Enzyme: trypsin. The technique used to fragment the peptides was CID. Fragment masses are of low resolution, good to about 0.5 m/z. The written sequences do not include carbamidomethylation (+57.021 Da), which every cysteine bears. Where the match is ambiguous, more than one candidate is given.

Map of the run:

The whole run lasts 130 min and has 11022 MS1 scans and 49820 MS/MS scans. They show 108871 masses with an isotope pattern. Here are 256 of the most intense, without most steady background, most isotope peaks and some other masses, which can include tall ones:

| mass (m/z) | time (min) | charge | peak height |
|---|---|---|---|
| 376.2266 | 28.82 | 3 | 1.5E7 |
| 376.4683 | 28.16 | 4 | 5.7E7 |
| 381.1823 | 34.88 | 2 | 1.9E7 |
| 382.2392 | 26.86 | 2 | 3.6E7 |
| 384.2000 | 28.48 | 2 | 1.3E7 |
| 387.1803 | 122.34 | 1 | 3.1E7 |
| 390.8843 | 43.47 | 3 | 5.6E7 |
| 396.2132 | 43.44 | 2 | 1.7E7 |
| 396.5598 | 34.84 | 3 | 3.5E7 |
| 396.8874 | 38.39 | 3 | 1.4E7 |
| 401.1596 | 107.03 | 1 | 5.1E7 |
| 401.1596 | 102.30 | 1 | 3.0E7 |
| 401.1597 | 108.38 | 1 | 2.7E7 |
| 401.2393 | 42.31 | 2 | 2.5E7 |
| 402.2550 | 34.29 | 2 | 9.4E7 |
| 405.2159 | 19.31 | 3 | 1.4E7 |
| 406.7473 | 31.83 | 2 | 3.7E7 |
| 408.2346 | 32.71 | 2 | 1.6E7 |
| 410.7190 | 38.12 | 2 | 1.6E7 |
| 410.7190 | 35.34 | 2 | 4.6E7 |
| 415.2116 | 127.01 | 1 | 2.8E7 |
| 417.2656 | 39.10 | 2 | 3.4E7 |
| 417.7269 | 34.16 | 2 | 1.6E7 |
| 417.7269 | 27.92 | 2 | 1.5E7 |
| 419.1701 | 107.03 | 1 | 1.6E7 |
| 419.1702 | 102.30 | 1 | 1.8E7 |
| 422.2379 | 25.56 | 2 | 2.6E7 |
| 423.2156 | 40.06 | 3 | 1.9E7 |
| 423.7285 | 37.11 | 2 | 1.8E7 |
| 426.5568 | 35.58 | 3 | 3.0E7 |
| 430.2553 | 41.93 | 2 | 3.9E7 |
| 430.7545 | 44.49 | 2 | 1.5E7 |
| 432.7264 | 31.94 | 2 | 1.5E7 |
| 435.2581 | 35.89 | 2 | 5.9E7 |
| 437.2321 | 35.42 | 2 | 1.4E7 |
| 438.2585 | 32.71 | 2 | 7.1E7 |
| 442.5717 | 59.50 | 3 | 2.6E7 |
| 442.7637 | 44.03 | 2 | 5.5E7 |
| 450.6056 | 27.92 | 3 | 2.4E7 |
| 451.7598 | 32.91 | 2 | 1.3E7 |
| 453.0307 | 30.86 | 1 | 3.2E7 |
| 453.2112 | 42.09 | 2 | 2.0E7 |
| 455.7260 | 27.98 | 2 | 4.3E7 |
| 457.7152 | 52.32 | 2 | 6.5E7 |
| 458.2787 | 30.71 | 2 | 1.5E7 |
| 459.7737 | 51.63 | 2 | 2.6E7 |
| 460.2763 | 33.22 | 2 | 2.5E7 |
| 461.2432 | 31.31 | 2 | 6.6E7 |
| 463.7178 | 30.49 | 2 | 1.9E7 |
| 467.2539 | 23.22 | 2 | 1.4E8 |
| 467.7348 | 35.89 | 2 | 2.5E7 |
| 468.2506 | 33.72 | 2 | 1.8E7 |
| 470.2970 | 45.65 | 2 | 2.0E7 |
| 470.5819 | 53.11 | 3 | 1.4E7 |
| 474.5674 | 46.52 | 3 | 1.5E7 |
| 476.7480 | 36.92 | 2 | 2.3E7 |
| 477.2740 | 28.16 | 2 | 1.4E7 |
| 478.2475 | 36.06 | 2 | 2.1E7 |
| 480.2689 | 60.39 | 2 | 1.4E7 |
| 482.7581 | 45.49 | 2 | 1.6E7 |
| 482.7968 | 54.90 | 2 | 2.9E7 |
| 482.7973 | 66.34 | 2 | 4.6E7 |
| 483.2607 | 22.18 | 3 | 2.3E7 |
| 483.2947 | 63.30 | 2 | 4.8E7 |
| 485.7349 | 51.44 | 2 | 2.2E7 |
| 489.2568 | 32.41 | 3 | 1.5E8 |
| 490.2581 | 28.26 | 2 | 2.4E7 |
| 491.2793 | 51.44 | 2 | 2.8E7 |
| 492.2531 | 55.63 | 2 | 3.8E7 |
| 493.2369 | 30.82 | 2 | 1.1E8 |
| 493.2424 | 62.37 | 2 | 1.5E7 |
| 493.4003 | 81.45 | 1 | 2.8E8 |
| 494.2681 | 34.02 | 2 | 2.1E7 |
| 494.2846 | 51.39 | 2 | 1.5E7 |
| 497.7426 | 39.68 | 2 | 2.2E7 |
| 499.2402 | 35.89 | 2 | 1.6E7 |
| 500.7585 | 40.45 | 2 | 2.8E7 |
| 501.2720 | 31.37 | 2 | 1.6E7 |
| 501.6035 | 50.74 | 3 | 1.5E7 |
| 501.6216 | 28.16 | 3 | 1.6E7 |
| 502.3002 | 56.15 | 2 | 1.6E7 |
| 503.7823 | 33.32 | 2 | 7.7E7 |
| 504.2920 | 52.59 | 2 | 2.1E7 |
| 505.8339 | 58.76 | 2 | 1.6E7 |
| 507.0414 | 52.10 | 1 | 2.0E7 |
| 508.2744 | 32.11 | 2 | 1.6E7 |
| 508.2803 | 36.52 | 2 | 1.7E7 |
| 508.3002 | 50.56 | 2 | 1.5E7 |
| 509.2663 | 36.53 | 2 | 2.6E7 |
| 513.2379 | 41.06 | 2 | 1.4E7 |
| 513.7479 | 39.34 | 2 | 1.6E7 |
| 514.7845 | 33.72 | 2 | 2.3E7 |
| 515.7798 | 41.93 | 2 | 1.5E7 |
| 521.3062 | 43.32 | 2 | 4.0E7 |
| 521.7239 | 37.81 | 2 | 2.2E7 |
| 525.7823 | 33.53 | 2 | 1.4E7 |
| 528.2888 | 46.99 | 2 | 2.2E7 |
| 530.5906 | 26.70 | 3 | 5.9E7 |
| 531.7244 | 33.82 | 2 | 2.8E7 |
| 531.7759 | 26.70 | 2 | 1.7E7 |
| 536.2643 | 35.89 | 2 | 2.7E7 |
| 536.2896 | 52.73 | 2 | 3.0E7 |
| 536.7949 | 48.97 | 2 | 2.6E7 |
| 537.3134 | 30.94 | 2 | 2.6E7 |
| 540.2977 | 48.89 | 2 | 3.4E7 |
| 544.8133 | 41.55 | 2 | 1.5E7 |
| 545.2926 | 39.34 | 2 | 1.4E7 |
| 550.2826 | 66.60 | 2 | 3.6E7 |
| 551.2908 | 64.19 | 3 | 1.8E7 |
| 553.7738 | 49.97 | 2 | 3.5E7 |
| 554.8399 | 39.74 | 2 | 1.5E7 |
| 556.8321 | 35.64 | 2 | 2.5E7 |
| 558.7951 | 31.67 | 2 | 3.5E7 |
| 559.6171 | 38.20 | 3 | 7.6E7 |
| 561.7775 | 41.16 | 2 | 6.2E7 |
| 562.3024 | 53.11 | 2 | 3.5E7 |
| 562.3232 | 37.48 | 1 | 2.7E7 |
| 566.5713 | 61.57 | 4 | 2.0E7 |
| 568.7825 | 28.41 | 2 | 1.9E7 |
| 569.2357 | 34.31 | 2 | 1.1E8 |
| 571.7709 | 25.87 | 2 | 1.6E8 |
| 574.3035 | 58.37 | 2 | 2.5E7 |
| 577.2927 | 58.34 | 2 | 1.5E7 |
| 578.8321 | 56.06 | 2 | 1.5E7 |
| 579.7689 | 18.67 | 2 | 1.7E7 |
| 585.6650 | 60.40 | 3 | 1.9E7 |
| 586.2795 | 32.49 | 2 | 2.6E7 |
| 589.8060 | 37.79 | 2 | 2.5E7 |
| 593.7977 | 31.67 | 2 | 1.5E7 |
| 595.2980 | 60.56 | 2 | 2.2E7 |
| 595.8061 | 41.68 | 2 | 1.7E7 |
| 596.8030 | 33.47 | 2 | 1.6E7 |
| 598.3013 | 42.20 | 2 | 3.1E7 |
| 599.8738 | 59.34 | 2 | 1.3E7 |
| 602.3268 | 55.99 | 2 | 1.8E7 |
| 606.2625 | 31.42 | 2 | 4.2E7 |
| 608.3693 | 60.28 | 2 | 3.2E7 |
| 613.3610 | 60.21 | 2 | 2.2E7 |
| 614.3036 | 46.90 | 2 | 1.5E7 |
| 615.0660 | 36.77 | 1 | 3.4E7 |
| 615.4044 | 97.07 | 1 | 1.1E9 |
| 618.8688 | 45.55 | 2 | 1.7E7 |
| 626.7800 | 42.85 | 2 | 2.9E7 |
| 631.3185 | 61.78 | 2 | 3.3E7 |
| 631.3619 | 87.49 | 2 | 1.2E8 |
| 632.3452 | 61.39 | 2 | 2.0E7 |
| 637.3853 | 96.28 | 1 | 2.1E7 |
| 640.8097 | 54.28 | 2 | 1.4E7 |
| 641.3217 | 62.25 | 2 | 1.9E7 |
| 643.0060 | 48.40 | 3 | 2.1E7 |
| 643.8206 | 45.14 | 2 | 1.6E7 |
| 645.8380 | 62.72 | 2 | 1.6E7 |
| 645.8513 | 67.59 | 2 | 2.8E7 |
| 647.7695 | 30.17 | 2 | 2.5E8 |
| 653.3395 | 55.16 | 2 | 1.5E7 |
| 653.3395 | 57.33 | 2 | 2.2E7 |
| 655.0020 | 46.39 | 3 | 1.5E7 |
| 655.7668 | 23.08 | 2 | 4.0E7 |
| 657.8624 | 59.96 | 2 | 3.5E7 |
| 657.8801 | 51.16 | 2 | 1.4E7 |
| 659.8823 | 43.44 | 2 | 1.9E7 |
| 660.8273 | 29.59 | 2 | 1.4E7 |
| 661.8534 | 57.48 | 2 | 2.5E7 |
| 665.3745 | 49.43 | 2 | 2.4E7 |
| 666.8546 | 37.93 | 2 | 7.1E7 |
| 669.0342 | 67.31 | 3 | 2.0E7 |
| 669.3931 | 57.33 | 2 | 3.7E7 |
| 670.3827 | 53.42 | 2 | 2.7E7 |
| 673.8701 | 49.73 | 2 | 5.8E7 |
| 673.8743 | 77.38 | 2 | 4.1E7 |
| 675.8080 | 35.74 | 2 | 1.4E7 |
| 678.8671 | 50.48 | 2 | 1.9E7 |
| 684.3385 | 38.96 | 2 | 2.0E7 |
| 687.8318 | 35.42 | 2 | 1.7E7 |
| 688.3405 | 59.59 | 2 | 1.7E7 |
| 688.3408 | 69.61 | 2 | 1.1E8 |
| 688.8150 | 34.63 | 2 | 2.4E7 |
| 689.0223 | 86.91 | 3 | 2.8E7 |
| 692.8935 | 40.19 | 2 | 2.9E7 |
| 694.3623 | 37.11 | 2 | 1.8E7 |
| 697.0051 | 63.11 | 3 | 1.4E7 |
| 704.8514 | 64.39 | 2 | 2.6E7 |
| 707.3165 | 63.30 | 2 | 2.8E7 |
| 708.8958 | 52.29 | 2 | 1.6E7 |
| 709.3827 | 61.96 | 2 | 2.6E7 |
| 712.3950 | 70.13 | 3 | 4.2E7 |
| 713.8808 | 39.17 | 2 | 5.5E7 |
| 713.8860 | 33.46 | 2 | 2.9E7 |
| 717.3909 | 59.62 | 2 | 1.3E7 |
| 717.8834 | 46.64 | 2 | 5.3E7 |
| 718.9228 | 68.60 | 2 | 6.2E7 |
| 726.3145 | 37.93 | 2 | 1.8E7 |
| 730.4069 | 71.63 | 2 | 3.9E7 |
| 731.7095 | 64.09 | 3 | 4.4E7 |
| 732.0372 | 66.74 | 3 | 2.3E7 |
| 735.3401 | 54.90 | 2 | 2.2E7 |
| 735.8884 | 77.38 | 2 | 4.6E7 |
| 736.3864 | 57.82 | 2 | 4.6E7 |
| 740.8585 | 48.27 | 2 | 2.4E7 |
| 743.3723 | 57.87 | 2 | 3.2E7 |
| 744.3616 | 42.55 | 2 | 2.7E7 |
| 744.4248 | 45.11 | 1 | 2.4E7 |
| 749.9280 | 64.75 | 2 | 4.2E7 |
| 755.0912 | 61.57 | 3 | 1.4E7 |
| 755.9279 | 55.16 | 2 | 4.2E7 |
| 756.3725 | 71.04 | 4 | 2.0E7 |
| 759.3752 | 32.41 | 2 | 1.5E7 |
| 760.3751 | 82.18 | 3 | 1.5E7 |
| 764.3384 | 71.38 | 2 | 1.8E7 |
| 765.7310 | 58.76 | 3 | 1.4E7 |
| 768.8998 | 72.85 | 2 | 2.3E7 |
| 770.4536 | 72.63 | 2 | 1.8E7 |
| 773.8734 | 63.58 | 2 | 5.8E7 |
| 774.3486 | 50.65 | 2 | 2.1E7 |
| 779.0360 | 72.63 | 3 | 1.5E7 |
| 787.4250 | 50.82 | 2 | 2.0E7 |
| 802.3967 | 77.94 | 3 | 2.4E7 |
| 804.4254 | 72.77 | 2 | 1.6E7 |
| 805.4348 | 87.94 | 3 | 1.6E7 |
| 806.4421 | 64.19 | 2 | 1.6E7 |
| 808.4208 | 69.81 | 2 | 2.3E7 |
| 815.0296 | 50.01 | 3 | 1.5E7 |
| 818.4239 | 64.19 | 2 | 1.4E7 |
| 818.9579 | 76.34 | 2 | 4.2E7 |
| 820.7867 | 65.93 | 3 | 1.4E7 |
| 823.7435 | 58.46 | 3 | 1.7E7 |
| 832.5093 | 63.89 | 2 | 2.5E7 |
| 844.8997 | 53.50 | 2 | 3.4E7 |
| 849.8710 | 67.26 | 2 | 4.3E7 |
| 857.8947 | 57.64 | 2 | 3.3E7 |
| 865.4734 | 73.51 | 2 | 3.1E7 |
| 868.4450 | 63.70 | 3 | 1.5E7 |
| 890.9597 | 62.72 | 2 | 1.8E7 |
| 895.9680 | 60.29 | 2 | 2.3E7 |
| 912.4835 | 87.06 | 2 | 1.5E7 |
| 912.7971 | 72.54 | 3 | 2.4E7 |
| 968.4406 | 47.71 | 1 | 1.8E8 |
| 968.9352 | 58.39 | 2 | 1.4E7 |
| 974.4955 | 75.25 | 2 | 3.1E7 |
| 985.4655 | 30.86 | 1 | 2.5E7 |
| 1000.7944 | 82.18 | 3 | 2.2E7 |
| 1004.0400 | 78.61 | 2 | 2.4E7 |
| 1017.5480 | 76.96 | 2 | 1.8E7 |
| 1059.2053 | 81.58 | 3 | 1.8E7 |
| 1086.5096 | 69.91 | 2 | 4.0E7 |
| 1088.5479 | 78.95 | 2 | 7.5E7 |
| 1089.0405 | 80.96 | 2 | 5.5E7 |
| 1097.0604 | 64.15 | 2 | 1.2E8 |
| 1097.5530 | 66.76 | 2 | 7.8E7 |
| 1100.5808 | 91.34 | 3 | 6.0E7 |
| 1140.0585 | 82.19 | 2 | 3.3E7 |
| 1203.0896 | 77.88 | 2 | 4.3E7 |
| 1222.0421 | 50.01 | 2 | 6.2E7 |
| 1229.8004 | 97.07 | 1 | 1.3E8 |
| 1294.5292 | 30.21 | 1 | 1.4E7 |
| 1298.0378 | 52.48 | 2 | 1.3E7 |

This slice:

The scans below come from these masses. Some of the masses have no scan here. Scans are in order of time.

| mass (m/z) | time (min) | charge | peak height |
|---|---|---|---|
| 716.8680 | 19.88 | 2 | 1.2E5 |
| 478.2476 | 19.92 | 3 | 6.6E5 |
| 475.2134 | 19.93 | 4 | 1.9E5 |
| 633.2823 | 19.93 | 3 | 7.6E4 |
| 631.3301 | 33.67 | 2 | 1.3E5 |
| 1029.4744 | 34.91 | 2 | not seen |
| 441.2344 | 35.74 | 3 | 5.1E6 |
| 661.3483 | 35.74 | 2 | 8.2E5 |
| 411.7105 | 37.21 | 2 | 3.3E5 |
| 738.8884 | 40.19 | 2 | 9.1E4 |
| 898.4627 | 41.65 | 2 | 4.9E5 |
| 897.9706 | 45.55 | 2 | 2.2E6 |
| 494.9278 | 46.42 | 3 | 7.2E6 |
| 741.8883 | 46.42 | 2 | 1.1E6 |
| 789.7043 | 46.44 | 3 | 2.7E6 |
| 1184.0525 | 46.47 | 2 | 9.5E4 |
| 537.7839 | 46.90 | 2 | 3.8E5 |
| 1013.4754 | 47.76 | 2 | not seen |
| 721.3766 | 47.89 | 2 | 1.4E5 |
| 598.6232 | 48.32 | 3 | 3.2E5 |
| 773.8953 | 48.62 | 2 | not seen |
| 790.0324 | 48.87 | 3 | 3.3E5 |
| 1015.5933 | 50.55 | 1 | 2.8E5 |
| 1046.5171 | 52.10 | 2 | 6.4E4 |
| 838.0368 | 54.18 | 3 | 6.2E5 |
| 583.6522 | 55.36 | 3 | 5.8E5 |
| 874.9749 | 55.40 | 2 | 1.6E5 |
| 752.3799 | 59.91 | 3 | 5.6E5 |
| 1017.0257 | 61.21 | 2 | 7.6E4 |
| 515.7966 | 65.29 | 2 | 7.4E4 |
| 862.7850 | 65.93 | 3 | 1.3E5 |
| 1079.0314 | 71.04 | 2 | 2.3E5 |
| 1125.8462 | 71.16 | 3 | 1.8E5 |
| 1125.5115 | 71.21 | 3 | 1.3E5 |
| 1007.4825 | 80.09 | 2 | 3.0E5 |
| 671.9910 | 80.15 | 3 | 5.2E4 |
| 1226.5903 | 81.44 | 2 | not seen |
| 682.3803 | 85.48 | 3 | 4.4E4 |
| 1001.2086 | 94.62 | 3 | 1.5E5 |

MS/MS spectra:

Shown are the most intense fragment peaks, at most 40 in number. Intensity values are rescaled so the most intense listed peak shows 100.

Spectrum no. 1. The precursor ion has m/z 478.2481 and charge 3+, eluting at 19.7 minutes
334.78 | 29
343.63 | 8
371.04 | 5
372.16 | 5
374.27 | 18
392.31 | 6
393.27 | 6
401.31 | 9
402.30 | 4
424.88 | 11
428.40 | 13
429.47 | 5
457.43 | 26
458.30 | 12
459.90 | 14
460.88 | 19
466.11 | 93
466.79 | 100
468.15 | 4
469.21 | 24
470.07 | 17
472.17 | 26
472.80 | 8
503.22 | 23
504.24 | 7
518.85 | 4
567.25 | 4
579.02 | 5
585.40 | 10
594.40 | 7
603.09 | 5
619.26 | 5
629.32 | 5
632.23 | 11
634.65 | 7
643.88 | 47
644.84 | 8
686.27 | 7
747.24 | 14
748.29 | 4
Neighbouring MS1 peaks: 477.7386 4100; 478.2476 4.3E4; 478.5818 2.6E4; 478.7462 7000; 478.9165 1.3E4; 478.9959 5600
Marked peaks: 334.78 [b_6-H2O++], 343.63 [b_6++], 374.27 [y_7++], 401.31 [b_7++], 424.88 [y_8++], 472.17 [precursor-H2O+++], 503.22 [y_5], 504.24 [y_5 iso1], 567.25 [b_5-H2O], 585.40 [b_11-H2O++ or b_5], 594.40 [b_11++], 632.23 [y_6], 643.88 [b_12++], 686.27 [b_6], 747.24 [y_7], 748.29 [y_7 iso1]
Candidate: RVVETTDEGEAVK (confidence 99%)

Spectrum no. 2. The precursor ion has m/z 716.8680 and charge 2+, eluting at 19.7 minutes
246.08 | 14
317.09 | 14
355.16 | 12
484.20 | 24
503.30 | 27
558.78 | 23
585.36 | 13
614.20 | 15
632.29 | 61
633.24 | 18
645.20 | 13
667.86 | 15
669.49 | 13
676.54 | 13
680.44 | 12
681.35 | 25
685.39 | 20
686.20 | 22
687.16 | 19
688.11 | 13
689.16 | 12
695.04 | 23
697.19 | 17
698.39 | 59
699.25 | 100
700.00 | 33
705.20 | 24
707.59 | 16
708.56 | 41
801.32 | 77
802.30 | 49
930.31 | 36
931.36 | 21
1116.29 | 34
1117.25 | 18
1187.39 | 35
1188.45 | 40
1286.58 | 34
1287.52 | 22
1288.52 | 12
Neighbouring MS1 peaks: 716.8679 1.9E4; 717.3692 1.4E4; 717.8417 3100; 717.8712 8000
Same neutral mass as scan 1, in a different charge state and at about the same time. Recurring here: that scan's b_6, y_5 and y_6.
Marked peaks: 246.08 [y_2], 317.09 [y_3], 355.16 [b_3], 484.20 [b_4], 503.30 [y_5], 558.78 [b_10++], 585.36 [b_5], 614.20 [y_6-H2O], 632.29 [y_6], 633.24 [y_6 iso1], 686.20 [b_6], 707.59 [precursor-H2O++], 801.32 [b_7], 802.30 [b_7 iso1], 930.31 [b_8], 931.36 [b_8 iso1], 1116.29 [b_10], 1117.25 [b_10 iso1], 1187.39 [b_11], 1286.58 [b_12], 1287.52 [b_12 iso1]
Candidate: RVVETTDEGEAVK (confidence 99%)

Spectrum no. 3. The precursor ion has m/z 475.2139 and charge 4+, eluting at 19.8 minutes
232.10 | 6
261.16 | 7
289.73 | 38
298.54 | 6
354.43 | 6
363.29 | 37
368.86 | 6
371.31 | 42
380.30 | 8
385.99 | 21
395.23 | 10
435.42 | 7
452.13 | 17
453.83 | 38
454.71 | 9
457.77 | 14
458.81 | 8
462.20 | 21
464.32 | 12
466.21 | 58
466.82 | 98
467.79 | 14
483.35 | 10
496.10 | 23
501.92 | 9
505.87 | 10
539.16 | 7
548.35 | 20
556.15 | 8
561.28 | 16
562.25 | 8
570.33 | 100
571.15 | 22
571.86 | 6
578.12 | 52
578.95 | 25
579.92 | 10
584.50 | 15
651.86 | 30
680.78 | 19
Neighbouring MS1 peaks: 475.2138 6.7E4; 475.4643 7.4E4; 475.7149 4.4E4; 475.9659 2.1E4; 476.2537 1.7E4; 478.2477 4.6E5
Marked peaks: 232.10 [y_2], 363.29 [b_6++], 380.30 [y_7++], 395.23 [y_3], 452.13 [y_4], 462.20 [b_8++], 464.32 [b_4-H2O], 505.87 [b_9++], 561.28 [b_10-H2O++], 570.33 [b_10++], 651.86 [y_12++ or b_11++], 680.78 [b_12++]
Candidate: KSEHNEPTSEYGSGYGR (confidence 99%)

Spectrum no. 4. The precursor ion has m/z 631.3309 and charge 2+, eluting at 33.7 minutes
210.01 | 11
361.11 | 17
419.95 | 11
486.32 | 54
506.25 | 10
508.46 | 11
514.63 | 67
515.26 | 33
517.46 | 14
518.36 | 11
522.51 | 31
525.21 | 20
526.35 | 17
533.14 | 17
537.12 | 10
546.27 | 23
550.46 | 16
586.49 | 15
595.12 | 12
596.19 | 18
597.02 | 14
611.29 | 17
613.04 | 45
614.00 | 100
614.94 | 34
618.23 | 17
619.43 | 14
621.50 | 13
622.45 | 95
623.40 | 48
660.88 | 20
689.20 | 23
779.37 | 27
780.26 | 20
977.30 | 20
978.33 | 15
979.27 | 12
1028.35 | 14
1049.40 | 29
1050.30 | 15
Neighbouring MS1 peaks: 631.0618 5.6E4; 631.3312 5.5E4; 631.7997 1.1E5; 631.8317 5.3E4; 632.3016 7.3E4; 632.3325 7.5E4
Marked peaks: 522.51 [y_4], 525.21 [y_9++], 611.29 [b_6], 622.45 [precursor-H2O++], 779.37 [y_6], 1049.40 [y_9], 1050.30 [y_9 iso1]
Candidate: LVAAQQEFEAR (confidence 99%)

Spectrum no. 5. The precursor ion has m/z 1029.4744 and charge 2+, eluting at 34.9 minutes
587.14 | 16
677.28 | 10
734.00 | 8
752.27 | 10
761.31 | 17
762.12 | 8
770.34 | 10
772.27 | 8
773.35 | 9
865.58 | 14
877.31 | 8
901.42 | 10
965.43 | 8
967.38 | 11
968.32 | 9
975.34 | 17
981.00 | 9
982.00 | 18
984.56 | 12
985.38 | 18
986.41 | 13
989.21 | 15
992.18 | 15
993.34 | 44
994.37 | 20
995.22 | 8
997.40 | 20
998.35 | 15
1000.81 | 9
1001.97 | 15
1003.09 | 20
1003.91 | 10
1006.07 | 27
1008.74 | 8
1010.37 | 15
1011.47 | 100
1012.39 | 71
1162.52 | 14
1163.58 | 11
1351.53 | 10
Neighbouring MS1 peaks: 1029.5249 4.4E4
Marked peaks: 865.58 [y_17++], 877.31 [y_9], 1162.52 [y_12], 1163.58 [y_12 iso1]
Candidate: AQEVM[Oxidation]M[Oxidation]SSGIDTESVATAAK (confidence 90%)

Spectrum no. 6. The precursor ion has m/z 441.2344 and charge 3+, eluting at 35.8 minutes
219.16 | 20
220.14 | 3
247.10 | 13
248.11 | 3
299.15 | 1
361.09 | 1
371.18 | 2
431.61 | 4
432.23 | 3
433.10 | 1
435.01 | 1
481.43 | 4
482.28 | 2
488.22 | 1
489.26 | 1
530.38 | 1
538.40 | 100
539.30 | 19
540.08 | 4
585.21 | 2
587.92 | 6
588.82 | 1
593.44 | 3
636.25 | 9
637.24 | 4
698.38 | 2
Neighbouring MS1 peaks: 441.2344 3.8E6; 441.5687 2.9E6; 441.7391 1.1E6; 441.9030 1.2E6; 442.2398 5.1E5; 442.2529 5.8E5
Marked peaks: 219.16 [a_2], 247.10 [b_2], 431.61 [y_7++], 481.43 [y_8++], 538.40 [y_9++], 587.92 [y_10++]
Candidate: FVNVDRPFAEK (confidence 99%)

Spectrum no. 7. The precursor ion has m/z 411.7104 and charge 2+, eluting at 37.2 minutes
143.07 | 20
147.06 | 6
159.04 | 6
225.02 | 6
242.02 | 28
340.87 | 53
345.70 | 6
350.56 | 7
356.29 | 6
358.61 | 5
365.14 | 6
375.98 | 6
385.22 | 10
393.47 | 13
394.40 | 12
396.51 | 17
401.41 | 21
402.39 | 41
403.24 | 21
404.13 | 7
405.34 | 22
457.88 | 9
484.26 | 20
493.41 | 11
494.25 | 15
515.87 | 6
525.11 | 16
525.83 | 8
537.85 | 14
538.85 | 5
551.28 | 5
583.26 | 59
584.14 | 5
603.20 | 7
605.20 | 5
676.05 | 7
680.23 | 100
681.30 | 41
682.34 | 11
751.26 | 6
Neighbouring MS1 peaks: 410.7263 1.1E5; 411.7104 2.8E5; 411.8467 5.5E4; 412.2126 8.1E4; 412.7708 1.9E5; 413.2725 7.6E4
Marked peaks: 143.07 [b_2], 147.06 [y_1], 159.04 [W immonium], 340.87 [y_5++], 365.14 [y_3], 402.39 [precursor-H2O++], 457.88 [b_4], 494.25 [y_4], 605.20 [b_5], 676.05 [b_6], 680.23 [y_5], 681.30 [y_5 iso1], 751.26 [y_6]
Candidate: AAWEFAK (confidence 99%)

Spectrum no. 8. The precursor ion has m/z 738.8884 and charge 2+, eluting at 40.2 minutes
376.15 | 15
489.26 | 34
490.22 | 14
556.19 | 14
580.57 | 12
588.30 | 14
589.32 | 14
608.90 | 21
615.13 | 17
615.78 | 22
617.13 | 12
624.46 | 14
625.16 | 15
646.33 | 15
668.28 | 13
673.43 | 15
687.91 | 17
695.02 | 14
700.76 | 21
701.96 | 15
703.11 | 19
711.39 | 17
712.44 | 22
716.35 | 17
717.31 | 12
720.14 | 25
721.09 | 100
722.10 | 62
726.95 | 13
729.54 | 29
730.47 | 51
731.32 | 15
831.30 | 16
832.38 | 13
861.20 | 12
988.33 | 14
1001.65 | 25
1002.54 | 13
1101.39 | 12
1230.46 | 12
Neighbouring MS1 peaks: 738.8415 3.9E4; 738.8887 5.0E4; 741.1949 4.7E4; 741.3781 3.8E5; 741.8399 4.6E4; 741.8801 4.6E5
Marked peaks: 608.90 [y_10++], 646.33 [b_5], 831.30 [y_7]
Candidate: FLEQQNQVLETK (confidence 75%)

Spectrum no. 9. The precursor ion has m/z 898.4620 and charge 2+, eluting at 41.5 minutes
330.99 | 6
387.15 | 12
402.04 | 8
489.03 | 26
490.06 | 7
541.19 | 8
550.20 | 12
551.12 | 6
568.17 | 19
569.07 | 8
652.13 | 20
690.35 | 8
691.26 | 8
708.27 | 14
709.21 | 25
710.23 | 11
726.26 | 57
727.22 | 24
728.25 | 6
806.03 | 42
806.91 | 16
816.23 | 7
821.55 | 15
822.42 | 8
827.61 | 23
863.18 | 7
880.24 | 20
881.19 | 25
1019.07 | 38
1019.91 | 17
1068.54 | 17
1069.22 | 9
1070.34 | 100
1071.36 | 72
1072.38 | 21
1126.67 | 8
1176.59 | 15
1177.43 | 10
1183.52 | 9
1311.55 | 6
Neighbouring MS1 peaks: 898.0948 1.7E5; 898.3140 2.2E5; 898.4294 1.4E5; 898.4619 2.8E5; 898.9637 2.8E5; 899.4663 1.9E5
Marked peaks: 489.03 [y_4], 490.06 [y_4 iso1], 708.27 [b_8-H2O], 709.21 [b_8-NH3], 710.23 [b_8-NH3 iso1], 726.26 [b_8], 727.22 [b_8 iso1], 806.03 [y_15++], 863.18 [y_16++], 1070.34 [y_9], 1071.36 [y_9 iso1], 1183.52 [y_10], 1311.55 [y_12]
Candidate: ANPTTGAIPQNELNN[Deamidated]LK (confidence 40%); alternatively ANPTTGAIPQNELN[Deamidated]NLK (confidence 40%); alternatively ANPTTGAIPQN[Deamidated]ELNNLK (confidence 5%)
The fragments leave the site open.

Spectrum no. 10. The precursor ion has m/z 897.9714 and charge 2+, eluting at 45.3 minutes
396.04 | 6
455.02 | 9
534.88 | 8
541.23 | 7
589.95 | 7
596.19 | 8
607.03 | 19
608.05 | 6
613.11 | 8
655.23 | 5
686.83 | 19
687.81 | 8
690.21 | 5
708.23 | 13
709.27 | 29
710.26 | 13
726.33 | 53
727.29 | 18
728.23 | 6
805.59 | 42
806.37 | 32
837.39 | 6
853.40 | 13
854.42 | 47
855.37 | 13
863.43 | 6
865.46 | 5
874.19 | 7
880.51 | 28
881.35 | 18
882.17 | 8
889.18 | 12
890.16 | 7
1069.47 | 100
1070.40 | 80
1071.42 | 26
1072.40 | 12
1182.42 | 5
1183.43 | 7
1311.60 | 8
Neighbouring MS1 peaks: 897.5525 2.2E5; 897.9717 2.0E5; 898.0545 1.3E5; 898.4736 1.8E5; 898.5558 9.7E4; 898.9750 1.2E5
Marked peaks: 596.19 [b_7-NH3], 613.11 [b_7], 708.23 [b_8-H2O], 709.27 [b_8-NH3], 710.26 [b_8-NH3 iso1], 726.33 [b_8], 727.29 [b_8 iso1], 805.59 [y_15++], 853.40 [y_16-H2O++], 889.18 [precursor-H2O++], 1069.47 [y_9], 1070.40 [y_9 iso1], 1182.42 [y_10]
Candidate: ANPTTGAIPQNELNNLK (confidence 60%)

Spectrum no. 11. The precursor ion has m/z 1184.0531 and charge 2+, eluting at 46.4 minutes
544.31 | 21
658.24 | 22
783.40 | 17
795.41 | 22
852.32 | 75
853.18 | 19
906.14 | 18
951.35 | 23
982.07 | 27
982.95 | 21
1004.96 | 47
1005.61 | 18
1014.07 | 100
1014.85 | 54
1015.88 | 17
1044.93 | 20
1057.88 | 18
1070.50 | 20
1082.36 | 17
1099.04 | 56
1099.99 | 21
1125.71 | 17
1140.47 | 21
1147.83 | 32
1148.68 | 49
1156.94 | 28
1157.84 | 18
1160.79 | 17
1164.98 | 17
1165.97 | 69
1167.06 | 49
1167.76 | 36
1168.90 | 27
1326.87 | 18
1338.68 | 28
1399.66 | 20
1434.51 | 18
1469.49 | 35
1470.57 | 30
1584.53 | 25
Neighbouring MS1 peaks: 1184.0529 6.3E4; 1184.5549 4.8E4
Marked peaks: 544.31 [y_6], 658.24 [y_7], 783.40 [b_8], 795.41 [y_8], 852.32 [y_9], 853.18 [y_9 iso1], 951.35 [y_10], 1014.07 [y_20++], 1070.50 [y_21++], 1099.04 [y_22++], 1148.68 [y_23++], 1167.76 [y_12], 1168.90 [y_12 iso1], 1338.68 [y_14], 1469.49 [y_15], 1470.57 [y_15 iso1], 1584.53 [y_16]
Candidate: AVGLPTEDDMGNSEVGHNALGAGR (confidence 99%)

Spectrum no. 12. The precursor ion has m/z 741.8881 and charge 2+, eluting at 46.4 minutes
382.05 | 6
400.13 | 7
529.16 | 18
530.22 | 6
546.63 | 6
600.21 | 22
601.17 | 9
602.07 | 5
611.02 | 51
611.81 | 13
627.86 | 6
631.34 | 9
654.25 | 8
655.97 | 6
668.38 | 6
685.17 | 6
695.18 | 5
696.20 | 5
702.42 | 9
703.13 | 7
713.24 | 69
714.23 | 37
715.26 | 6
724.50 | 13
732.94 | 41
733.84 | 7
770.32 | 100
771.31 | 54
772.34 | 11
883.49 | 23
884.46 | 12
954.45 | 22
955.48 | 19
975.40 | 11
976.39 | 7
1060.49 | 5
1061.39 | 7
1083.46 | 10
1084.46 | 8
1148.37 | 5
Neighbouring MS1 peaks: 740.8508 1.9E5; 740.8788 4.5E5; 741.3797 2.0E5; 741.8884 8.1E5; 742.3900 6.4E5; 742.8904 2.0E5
Marked peaks: 382.05 [b_3-H2O], 400.13 [b_3], 529.16 [b_4], 530.22 [b_4 iso1], 600.21 [b_5], 601.17 [b_5 iso1], 611.02 [y_11++], 668.38 [y_12++], 685.17 [a_6], 695.18 [b_6-H2O], 713.24 [b_6], 714.23 [b_6 iso1], 732.94 [precursor-H2O++], 770.32 [y_7], 771.31 [y_7 iso1], 883.49 [y_8], 884.46 [y_8 iso1], 954.45 [y_9], 1083.46 [y_10], 1084.46 [y_10 iso1]
Candidate: FDHEALPANLISR (confidence 99%)

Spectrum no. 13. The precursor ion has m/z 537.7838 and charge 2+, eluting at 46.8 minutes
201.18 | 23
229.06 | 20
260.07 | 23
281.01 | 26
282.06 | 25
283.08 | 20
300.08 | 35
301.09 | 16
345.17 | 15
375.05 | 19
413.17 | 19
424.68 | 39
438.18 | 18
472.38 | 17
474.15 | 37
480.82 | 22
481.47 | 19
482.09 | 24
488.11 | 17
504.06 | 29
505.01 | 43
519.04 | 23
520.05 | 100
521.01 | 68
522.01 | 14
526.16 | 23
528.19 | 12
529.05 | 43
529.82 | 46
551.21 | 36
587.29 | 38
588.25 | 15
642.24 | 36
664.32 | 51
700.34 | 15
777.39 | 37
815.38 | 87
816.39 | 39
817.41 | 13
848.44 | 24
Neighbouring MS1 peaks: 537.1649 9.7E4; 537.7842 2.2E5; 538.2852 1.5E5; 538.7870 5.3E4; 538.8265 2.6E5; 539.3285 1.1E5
Marked peaks: 260.07 [b_2], 345.17 [y_3], 375.05 [b_3], 472.38 [y_8++], 474.15 [y_4], 488.11 [b_4], 529.05 [precursor-H2O++], 587.29 [y_5], 588.25 [y_5 iso1], 700.34 [y_6], 815.38 [y_7], 816.39 [y_7 iso1]
Candidate: MQDLLEVAR (confidence 99%)

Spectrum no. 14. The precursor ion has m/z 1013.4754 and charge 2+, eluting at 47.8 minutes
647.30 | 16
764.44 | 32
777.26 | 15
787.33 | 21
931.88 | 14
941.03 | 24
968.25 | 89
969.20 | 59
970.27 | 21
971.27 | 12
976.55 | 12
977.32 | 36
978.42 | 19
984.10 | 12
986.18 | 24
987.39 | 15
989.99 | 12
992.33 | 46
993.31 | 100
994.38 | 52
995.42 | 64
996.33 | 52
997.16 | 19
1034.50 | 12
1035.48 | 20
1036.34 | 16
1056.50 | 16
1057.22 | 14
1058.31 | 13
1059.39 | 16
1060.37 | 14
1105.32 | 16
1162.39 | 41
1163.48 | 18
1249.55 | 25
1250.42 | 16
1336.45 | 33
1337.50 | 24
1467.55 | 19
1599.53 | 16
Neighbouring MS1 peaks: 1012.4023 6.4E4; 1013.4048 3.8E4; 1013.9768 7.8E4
Marked peaks: 647.30 [y_7], 777.26 [b_7], 992.33 [y_10], 1034.50 [b_10], 1105.32 [y_11], 1162.39 [y_12], 1163.48 [y_12 iso1], 1249.55 [y_13], 1336.45 [y_14], 1337.50 [y_14 iso1], 1467.55 [y_15]
Candidate: AQEVMMSSGIDTESVATAAK (confidence 90%)

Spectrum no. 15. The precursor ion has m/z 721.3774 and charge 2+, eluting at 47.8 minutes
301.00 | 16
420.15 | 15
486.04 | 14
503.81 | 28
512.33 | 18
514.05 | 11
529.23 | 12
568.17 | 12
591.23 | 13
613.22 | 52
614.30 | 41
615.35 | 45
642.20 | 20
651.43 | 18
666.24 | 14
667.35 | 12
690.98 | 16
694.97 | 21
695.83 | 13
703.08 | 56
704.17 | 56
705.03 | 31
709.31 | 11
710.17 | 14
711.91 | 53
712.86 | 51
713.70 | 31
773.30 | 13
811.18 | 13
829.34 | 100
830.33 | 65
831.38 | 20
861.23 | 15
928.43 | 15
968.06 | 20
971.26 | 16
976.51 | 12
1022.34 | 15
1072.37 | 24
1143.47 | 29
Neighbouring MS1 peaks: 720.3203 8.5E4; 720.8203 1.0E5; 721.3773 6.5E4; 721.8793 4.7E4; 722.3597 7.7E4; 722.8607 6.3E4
Marked peaks: 420.15 [y_3], 486.04 [a_5], 514.05 [b_5], 613.22 [b_6], 615.35 [y_11++], 710.17 [b_7], 711.91 [precursor-H2O++], 829.34 [y_7], 830.33 [y_7 iso1], 928.43 [y_8], 1022.34 [b_10]
Candidate: IVEGDVPQALMNR (confidence 90%)

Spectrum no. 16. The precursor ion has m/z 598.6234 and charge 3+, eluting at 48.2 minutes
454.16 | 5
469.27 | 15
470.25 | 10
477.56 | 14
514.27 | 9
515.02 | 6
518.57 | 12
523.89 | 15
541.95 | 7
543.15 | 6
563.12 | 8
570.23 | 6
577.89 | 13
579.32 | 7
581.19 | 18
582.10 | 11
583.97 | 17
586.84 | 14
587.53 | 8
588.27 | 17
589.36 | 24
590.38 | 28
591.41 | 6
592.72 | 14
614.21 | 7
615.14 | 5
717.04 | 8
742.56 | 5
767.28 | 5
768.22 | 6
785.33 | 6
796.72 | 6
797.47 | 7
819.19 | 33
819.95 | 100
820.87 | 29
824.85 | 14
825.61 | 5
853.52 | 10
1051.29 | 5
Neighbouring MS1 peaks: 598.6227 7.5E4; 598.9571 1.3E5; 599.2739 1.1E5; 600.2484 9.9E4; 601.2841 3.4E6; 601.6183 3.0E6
Marked peaks: 454.16 [b_5-H2O], 469.27 [y_8++], 514.27 [b_12++], 592.72 [precursor-H2O+++], 614.21 [b_7], 767.28 [y_6], 797.47 [y_16++], 824.85 [b_17++]
Candidate: AEEAAAAAGDGLSEFQ[Deamidated]KK (confidence 70%)

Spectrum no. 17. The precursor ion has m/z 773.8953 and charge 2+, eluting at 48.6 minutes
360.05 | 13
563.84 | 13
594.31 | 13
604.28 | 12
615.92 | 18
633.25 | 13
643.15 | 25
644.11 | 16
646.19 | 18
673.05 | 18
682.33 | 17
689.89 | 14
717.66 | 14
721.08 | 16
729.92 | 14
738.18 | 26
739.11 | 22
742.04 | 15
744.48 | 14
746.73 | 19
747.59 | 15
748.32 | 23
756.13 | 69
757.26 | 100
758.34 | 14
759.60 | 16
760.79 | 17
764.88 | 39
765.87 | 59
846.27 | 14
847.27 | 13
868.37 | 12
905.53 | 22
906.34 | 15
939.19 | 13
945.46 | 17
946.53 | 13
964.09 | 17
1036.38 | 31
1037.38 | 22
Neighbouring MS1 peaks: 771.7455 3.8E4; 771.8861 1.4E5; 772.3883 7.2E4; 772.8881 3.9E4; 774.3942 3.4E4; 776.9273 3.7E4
Marked peaks: 604.28 [y_5], 764.88 [precursor-H2O++], 765.87 [precursor-NH3++], 846.27 [y_7], 945.46 [y_8], 946.53 [y_8 iso1]
Candidate: MIEEVVNQELNTK (confidence 65%)

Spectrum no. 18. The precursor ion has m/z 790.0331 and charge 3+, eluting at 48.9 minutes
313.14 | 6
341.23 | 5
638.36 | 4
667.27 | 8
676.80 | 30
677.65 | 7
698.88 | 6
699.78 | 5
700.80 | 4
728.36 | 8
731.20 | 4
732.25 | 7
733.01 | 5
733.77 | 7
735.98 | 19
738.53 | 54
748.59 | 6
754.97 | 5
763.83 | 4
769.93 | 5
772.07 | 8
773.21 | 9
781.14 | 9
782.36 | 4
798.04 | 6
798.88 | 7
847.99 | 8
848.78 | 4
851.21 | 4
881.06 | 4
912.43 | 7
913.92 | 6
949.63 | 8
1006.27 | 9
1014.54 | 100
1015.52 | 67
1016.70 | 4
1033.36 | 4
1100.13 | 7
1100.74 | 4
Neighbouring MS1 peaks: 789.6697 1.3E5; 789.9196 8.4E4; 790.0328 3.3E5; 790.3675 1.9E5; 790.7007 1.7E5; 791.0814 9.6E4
Marked peaks: 341.23 [b_4], 676.80 [y_20+++], 735.98 [y_15++], 851.21 [y_17++], 1006.27 [y_20-NH3++], 1014.54 [y_20++]
Candidate: AVGLPTEDDMGNSEVGHN[Deamidated]ALGAGR (confidence 25%); alternatively AVGLPTEDDMGN[Deamidated]SEVGHNALGAGR (confidence 20%)
The fragments leave the site open.

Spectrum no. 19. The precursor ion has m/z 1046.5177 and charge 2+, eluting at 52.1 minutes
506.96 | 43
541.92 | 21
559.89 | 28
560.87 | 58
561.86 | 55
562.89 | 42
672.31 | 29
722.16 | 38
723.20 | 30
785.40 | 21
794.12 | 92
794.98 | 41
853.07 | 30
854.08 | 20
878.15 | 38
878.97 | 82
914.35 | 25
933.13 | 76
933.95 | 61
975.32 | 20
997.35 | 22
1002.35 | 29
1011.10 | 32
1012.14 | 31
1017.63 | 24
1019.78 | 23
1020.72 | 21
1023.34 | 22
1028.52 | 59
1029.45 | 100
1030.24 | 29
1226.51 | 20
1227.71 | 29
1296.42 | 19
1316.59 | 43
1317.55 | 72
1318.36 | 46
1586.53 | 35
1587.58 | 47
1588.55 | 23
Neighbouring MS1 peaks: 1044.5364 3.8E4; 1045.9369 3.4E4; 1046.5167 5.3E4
Marked peaks: 722.16 [y_6], 933.13 [y_17++], 997.35 [y_18++]
Candidate: VKPSNAAELESLMGPEEYK (confidence 60%)

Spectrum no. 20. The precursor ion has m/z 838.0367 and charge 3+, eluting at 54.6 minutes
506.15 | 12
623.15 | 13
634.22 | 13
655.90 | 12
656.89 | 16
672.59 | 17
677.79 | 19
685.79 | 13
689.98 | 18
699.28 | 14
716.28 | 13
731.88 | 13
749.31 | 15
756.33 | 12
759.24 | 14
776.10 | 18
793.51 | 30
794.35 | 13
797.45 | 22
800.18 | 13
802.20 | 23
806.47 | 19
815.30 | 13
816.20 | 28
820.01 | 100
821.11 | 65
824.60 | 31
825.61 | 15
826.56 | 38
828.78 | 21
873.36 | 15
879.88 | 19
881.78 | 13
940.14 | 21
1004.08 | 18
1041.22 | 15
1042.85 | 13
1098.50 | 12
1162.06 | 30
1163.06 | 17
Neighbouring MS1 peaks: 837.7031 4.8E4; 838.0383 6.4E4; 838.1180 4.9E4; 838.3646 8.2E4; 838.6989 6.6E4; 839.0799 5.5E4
Marked peaks: no ion series assigned
Candidate: none found

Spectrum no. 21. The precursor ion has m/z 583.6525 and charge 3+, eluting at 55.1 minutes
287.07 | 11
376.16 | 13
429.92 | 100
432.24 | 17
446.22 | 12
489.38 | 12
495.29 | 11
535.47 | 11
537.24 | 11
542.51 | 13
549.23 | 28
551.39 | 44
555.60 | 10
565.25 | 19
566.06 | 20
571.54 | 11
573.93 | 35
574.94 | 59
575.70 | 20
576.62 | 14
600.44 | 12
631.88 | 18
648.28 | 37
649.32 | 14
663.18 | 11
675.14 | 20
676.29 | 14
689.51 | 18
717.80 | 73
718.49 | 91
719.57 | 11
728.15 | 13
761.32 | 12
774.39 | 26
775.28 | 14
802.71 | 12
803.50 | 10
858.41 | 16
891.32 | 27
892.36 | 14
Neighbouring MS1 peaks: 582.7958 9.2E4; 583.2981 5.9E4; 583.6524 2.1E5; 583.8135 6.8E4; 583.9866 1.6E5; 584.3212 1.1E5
Marked peaks: 287.07 [a_4], 429.92 [y_8++], 446.22 [b_9++], 549.23 [y_5], 551.39 [b_11++], 631.88 [y_11++], 648.28 [y_6], 649.32 [y_6 iso1], 689.51 [y_12++], 717.80 [y_13++], 761.32 [y_7], 774.39 [y_14++], 858.41 [y_8], 891.32 [b_9], 892.36 [b_9 iso1]
Candidate: SGGLGDLKYPLVSDVTK (confidence 99%)

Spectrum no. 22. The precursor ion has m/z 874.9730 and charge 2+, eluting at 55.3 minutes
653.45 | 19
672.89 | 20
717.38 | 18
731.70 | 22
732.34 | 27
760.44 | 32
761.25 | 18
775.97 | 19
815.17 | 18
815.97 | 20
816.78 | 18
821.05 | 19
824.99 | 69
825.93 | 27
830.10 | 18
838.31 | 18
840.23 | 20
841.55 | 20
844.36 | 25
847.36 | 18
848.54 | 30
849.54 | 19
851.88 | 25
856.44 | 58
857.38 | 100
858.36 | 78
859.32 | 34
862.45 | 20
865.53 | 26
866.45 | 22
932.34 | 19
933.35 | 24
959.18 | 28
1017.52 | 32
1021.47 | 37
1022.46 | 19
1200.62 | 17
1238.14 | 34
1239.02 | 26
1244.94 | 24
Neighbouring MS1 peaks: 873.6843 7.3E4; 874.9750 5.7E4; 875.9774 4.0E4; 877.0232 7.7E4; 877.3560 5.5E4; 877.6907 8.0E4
Marked peaks: 841.55 [y_8-NH3], 1021.47 [y_9], 1022.46 [y_9 iso1], 1200.62 [b_12]
Candidate: SGGLGDLKYPLVSDVTK (confidence 90%)

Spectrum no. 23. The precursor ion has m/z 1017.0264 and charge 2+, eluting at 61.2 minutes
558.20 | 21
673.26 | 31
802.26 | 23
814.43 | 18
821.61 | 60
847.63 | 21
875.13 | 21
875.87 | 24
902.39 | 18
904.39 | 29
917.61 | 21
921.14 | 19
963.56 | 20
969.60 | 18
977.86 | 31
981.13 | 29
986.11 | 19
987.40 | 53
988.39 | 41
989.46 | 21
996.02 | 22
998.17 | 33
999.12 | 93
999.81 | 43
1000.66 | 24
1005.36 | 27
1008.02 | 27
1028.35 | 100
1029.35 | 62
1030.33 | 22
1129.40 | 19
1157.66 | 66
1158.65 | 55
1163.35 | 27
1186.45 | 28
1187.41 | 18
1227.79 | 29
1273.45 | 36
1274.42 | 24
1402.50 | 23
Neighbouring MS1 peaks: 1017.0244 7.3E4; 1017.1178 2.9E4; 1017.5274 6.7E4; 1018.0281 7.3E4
Marked peaks: 558.20 [y_5], 673.26 [y_6], 802.26 [y_7], 904.39 [b_9], 987.40 [b_10-H2O], 988.39 [b_10-H2O iso1], 1005.36 [b_10], 1008.02 [precursor-H2O++], 1028.35 [y_9], 1029.35 [y_9 iso1], 1129.40 [y_10], 1186.45 [y_11], 1187.41 [y_11 iso1], 1273.45 [y_12], 1274.42 [y_12 iso1], 1402.50 [y_13]
Candidate: IVGTFLESGTPEEN[Deamidated]NLIAK (confidence 55%); alternatively IVGTFLESGTPEENN[Deamidated]LIAK (confidence 30%)
The fragments leave the site open.

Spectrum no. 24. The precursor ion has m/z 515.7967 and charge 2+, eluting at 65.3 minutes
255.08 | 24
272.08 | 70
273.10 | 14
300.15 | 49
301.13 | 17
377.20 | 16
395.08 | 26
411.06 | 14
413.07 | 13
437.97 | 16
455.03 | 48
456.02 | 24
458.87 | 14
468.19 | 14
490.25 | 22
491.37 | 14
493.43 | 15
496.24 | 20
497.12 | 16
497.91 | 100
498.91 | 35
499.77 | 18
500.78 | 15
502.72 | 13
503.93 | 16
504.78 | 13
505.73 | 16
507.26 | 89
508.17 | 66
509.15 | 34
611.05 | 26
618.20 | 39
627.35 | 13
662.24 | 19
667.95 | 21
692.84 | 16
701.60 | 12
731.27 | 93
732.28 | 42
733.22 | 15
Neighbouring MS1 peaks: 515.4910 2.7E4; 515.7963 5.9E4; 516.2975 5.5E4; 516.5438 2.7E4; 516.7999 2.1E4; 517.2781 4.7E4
Marked peaks: 272.08 [a_2], 300.15 [b_2], 377.20 [y_3], 490.25 [y_4], 618.20 [y_5], 731.27 [y_6], 732.28 [y_6 iso1]
Candidate: WIIQLMAR (confidence 60%)

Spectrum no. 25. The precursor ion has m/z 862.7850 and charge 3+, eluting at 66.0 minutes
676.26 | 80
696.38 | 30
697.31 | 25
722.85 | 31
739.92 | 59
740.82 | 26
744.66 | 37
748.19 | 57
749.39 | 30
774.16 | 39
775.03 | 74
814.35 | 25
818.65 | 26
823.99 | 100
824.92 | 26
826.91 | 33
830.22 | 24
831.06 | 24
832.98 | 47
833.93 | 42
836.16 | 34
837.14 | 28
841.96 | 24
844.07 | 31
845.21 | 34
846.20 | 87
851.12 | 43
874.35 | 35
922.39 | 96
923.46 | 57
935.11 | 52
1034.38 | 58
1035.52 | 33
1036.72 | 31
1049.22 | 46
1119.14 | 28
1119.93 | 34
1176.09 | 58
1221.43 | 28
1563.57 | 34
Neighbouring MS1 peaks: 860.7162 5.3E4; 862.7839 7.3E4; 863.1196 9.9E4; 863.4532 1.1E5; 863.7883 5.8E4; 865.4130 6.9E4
Marked peaks: 696.38 [b_13++], 739.92 [b_14++], 814.35 [b_23+++], 830.22 [y_23+++], 832.98 [b_16++], 922.39 [y_8], 923.46 [y_8 iso1], 935.11 [b_18++], 1049.22 [b_20++], 1119.14 [y_21++], 1176.09 [y_22++]
Candidate: VHILTDGRDVLDGSSVGFVETLEK (confidence 90%)

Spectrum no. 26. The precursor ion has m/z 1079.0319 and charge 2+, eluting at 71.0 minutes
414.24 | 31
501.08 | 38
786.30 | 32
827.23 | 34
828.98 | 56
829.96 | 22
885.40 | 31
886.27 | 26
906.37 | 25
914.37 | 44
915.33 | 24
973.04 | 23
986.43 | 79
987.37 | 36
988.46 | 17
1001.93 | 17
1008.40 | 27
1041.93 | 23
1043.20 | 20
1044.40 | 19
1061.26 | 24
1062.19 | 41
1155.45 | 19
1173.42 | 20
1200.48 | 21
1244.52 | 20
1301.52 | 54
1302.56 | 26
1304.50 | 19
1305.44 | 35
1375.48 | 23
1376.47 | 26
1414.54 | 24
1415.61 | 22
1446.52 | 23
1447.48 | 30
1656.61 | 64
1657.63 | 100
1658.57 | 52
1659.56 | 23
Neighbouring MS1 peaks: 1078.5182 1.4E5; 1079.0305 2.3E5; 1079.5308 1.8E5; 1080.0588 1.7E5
Marked peaks: 501.08 [b_5], 827.23 [y_7], 828.98 [y_15++], 885.40 [y_16++], 914.37 [y_8], 915.33 [y_8 iso1], 1304.50 [y_11], 1375.48 [y_12], 1446.52 [y_13], 1656.61 [y_15]
Candidate: DNSALPIAAYQVSGEYSMIK (confidence 90%)

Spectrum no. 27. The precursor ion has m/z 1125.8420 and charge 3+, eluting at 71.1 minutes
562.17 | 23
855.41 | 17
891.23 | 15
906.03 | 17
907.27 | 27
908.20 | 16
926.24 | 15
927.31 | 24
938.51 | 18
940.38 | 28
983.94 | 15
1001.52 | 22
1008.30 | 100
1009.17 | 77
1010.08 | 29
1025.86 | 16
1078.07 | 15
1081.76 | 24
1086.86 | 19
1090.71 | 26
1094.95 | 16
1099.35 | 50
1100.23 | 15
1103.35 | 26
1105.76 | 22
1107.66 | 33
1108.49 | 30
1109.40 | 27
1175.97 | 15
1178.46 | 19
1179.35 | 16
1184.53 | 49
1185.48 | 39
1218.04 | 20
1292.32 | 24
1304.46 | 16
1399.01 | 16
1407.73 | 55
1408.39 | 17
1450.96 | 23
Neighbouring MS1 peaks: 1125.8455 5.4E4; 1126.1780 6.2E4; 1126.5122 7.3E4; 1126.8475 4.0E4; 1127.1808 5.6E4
Marked peaks: 562.17 [y_5], 855.41 [b_15++], 891.23 [b_16++], 907.27 [y_8], 908.20 [y_8 iso1], 926.24 [b_17++], 940.38 [b_8], 983.94 [b_18++], 1008.30 [y_9], 1009.17 [y_9 iso1], 1099.35 [b_20++], 1103.35 [b_9], 1178.46 [y_11], 1179.35 [y_11 iso1], 1218.04 [y_23++], 1292.32 [b_24++], 1450.96 [b_27++]
Candidate: IHYMAPNIYCCGAGTAADTEAVTDMVSSQLK isolated at M+1 (confidence 40%); alternatively IHYMAPN[Deamidated]IYCCGAGTAADTEAVTDMVSSQLK (confidence 25%)
The extra dalton could be deamidation or an isotope peak.

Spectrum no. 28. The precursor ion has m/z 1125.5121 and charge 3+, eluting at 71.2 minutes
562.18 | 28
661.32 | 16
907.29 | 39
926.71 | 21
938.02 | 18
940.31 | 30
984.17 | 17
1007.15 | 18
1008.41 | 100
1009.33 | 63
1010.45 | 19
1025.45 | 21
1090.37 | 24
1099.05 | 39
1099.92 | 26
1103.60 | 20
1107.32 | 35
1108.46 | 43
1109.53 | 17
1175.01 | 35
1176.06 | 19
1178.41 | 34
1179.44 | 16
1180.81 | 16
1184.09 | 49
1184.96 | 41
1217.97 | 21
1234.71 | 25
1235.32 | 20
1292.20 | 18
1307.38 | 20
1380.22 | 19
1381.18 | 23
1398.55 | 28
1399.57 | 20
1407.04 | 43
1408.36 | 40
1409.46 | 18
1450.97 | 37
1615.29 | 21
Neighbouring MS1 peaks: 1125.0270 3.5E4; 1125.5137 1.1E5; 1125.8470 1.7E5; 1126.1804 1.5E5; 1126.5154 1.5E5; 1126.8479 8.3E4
Marked peaks: 562.18 [y_5], 661.32 [y_6], 907.29 [y_8], 926.71 [b_17++], 940.31 [b_8], 984.17 [b_18++], 1008.41 [y_9], 1009.33 [y_9 iso1], 1025.45 [b_19-H2O++], 1099.05 [b_20++], 1103.60 [b_9], 1107.32 [y_10], 1175.01 [b_22-H2O++], 1178.41 [y_11], 1179.44 [y_11 iso1], 1184.09 [b_22++], 1217.97 [y_23++], 1234.71 [b_23++], 1235.32 [a_10], 1292.20 [b_24++], 1307.38 [y_12], 1380.22 [y_26++], 1398.55 [b_26-NH3++ or b_26-H2O++], 1407.04 [b_26++], 1408.36 [y_13], 1409.46 [y_13 iso1], 1450.97 [b_27++]
Candidate: IHYMAPNIYCCGAGTAADTEAVTDMVSSQLK (confidence 90%)

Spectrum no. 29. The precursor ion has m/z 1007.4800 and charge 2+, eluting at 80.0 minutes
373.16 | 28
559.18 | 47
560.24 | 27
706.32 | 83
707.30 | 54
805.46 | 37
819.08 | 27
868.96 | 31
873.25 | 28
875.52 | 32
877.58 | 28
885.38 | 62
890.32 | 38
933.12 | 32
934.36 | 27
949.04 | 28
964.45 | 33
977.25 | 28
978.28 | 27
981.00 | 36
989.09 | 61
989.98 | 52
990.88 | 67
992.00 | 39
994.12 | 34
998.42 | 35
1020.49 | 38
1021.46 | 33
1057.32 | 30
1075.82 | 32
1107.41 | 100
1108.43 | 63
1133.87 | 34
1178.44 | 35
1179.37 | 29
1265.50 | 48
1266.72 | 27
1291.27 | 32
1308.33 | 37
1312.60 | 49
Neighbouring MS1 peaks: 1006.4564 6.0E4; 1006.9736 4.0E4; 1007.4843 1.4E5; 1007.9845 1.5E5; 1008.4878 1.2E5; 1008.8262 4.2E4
Marked peaks: 373.16 [y_3], 559.18 [y_4], 706.32 [y_5], 805.46 [y_6], 819.08 [b_7-NH3], 885.38 [y_15++], 977.25 [b_9-NH3], 994.12 [b_9], 998.42 [precursor-H2O++], 1020.49 [y_8], 1107.41 [y_9], 1108.43 [y_9 iso1], 1178.44 [y_10], 1179.37 [y_10 iso1], 1265.50 [y_11], 1308.33 [b_12]
Candidate: DEFENNSASSQVFWLLK (confidence 99%)

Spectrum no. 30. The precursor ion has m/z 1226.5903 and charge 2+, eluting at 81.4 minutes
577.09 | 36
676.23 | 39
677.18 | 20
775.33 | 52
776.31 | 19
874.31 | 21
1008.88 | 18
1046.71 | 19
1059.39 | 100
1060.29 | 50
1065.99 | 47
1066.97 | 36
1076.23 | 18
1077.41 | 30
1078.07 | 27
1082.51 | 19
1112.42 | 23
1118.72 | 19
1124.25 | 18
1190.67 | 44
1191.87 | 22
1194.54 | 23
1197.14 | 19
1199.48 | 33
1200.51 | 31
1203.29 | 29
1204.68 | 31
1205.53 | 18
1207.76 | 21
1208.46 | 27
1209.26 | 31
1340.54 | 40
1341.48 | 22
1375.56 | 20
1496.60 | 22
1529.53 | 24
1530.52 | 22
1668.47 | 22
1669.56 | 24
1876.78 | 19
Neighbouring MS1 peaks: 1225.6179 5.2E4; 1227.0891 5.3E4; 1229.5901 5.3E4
Marked peaks: 577.09 [y_5], 676.23 [y_6], 677.18 [y_6 iso1], 775.33 [y_7], 776.31 [y_7 iso1], 874.31 [y_8], 1112.42 [b_11], 1208.46 [y_11-NH3], 1340.54 [y_12], 1341.48 [y_12 iso1], 1496.60 [y_14]
Candidate: GILEELEGDGVDTSYVVVSEEGR (confidence 90%)

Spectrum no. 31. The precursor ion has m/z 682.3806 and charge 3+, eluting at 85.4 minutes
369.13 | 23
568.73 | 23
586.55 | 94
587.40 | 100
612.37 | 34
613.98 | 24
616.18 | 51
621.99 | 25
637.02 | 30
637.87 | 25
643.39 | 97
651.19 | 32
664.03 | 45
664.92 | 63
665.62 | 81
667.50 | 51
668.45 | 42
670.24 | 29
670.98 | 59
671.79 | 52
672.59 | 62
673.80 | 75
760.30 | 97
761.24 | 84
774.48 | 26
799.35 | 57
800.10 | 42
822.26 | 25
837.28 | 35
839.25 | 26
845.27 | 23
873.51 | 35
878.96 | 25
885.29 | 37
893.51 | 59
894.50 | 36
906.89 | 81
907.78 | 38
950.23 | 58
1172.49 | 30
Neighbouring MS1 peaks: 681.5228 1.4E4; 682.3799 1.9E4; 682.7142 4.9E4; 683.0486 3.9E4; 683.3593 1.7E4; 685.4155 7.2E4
Marked peaks: 586.55 [b_12++], 616.18 [y_5], 643.39 [b_13++], 760.30 [y_7], 799.35 [b_16-H2O++], 837.28 [b_17++], 873.51 [y_8], 885.29 [y_18++], 893.51 [b_18++], 950.23 [b_19++], 1172.49 [b_12]
Candidate: LYAAICAAPAVALGSWGLLK (confidence 60%)

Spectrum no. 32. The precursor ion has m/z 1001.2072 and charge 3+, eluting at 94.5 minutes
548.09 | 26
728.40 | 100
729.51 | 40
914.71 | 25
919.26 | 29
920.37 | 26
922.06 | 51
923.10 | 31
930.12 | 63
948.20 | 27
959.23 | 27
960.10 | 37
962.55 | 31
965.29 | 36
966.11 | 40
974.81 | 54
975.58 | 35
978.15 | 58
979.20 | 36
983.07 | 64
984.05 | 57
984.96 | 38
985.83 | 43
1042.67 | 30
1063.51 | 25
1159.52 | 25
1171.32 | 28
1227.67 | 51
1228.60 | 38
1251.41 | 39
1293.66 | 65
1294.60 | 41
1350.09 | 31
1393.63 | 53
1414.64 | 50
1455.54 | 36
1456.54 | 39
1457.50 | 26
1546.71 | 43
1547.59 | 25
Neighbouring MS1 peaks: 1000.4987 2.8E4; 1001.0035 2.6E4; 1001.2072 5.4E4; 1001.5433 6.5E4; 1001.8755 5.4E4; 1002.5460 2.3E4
Marked peaks: 548.09 [y_4], 728.40 [y_12++], 922.06 [b_16++], 1042.67 [b_18++], 1159.52 [y_9], 1171.32 [b_20++], 1227.67 [b_21++], 1293.66 [b_22++], 1350.09 [b_23++], 1414.64 [b_24++], 1455.54 [y_12], 1456.54 [y_12 iso1], 1546.71 [b_13], 1547.59 [b_13 iso1]
Candidate: KLTPQSLELFEFLPQAIQEQLMLER (confidence 90%)

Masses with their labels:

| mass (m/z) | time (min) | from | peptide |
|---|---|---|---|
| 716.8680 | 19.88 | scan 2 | RVVETTDEGEAVK |
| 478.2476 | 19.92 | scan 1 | RVVETTDEGEAVK |
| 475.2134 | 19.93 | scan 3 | KSEHNEPTSEYGSGYGR |
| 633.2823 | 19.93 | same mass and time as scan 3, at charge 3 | KSEHNEPTSEYGSGYGR |
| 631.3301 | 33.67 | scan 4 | LVAAQQEFEAR |
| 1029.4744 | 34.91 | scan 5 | AQEVM[Oxidation]M[Oxidation]SSGIDTESVATAAK |
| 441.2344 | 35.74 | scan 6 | FVNVDRPFAEK |
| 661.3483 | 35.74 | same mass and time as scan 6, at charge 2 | FVNVDRPFAEK |
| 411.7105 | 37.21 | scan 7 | AAWEFAK |
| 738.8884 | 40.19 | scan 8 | FLEQQNQVLETK (uncertain) |
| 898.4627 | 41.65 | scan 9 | ANPTTGAIPQNELNN[Deamidated]LK (site uncertain) |
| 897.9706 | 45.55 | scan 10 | ANPTTGAIPQNELNNLK (uncertain) |
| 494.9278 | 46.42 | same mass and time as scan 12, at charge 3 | FDHEALPANLISR |
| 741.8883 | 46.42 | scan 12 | FDHEALPANLISR |
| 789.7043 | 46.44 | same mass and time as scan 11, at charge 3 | AVGLPTEDDMGNSEVGHNALGAGR |
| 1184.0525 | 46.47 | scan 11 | AVGLPTEDDMGNSEVGHNALGAGR |
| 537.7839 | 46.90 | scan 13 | MQDLLEVAR |
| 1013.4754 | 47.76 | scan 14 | AQEVMMSSGIDTESVATAAK |
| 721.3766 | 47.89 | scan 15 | IVEGDVPQALMNR |
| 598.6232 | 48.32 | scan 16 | AEEAAAAAGDGLSEFQ[Deamidated]KK (uncertain) |
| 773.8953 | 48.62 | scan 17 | MIEEVVNQELNTK (uncertain) |
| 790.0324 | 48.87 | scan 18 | AVGLPTEDDMGNSEVGHN[Deamidated]ALGAGR (only a guess) |
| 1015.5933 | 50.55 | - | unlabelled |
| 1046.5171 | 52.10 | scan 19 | VKPSNAAELESLMGPEEYK (uncertain) |
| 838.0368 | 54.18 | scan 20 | unlabelled |
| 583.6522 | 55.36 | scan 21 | SGGLGDLKYPLVSDVTK |
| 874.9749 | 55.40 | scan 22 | SGGLGDLKYPLVSDVTK |
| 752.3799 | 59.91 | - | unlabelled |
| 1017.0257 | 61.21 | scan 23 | IVGTFLESGTPEEN[Deamidated]NLIAK (site uncertain) |
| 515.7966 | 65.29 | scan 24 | WIIQLMAR (uncertain) |
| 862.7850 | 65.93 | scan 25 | VHILTDGRDVLDGSSVGFVETLEK |
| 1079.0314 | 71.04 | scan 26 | DNSALPIAAYQVSGEYSMIK |
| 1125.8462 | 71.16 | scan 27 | IHYMAPNIYCCGAGTAADTEAVTDMVSSQLK isolated at M+1 (only a guess) |
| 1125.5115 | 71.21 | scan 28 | IHYMAPNIYCCGAGTAADTEAVTDMVSSQLK |
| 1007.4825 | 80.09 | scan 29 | DEFENNSASSQVFWLLK |
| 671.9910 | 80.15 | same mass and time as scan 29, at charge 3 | DEFENNSASSQVFWLLK |
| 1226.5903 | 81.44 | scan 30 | GILEELEGDGVDTSYVVVSEEGR |
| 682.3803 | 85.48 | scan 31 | LYAAICAAPAVALGSWGLLK (uncertain) |
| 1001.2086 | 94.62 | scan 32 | KLTPQSLELFEFLPQAIQEQLMLER |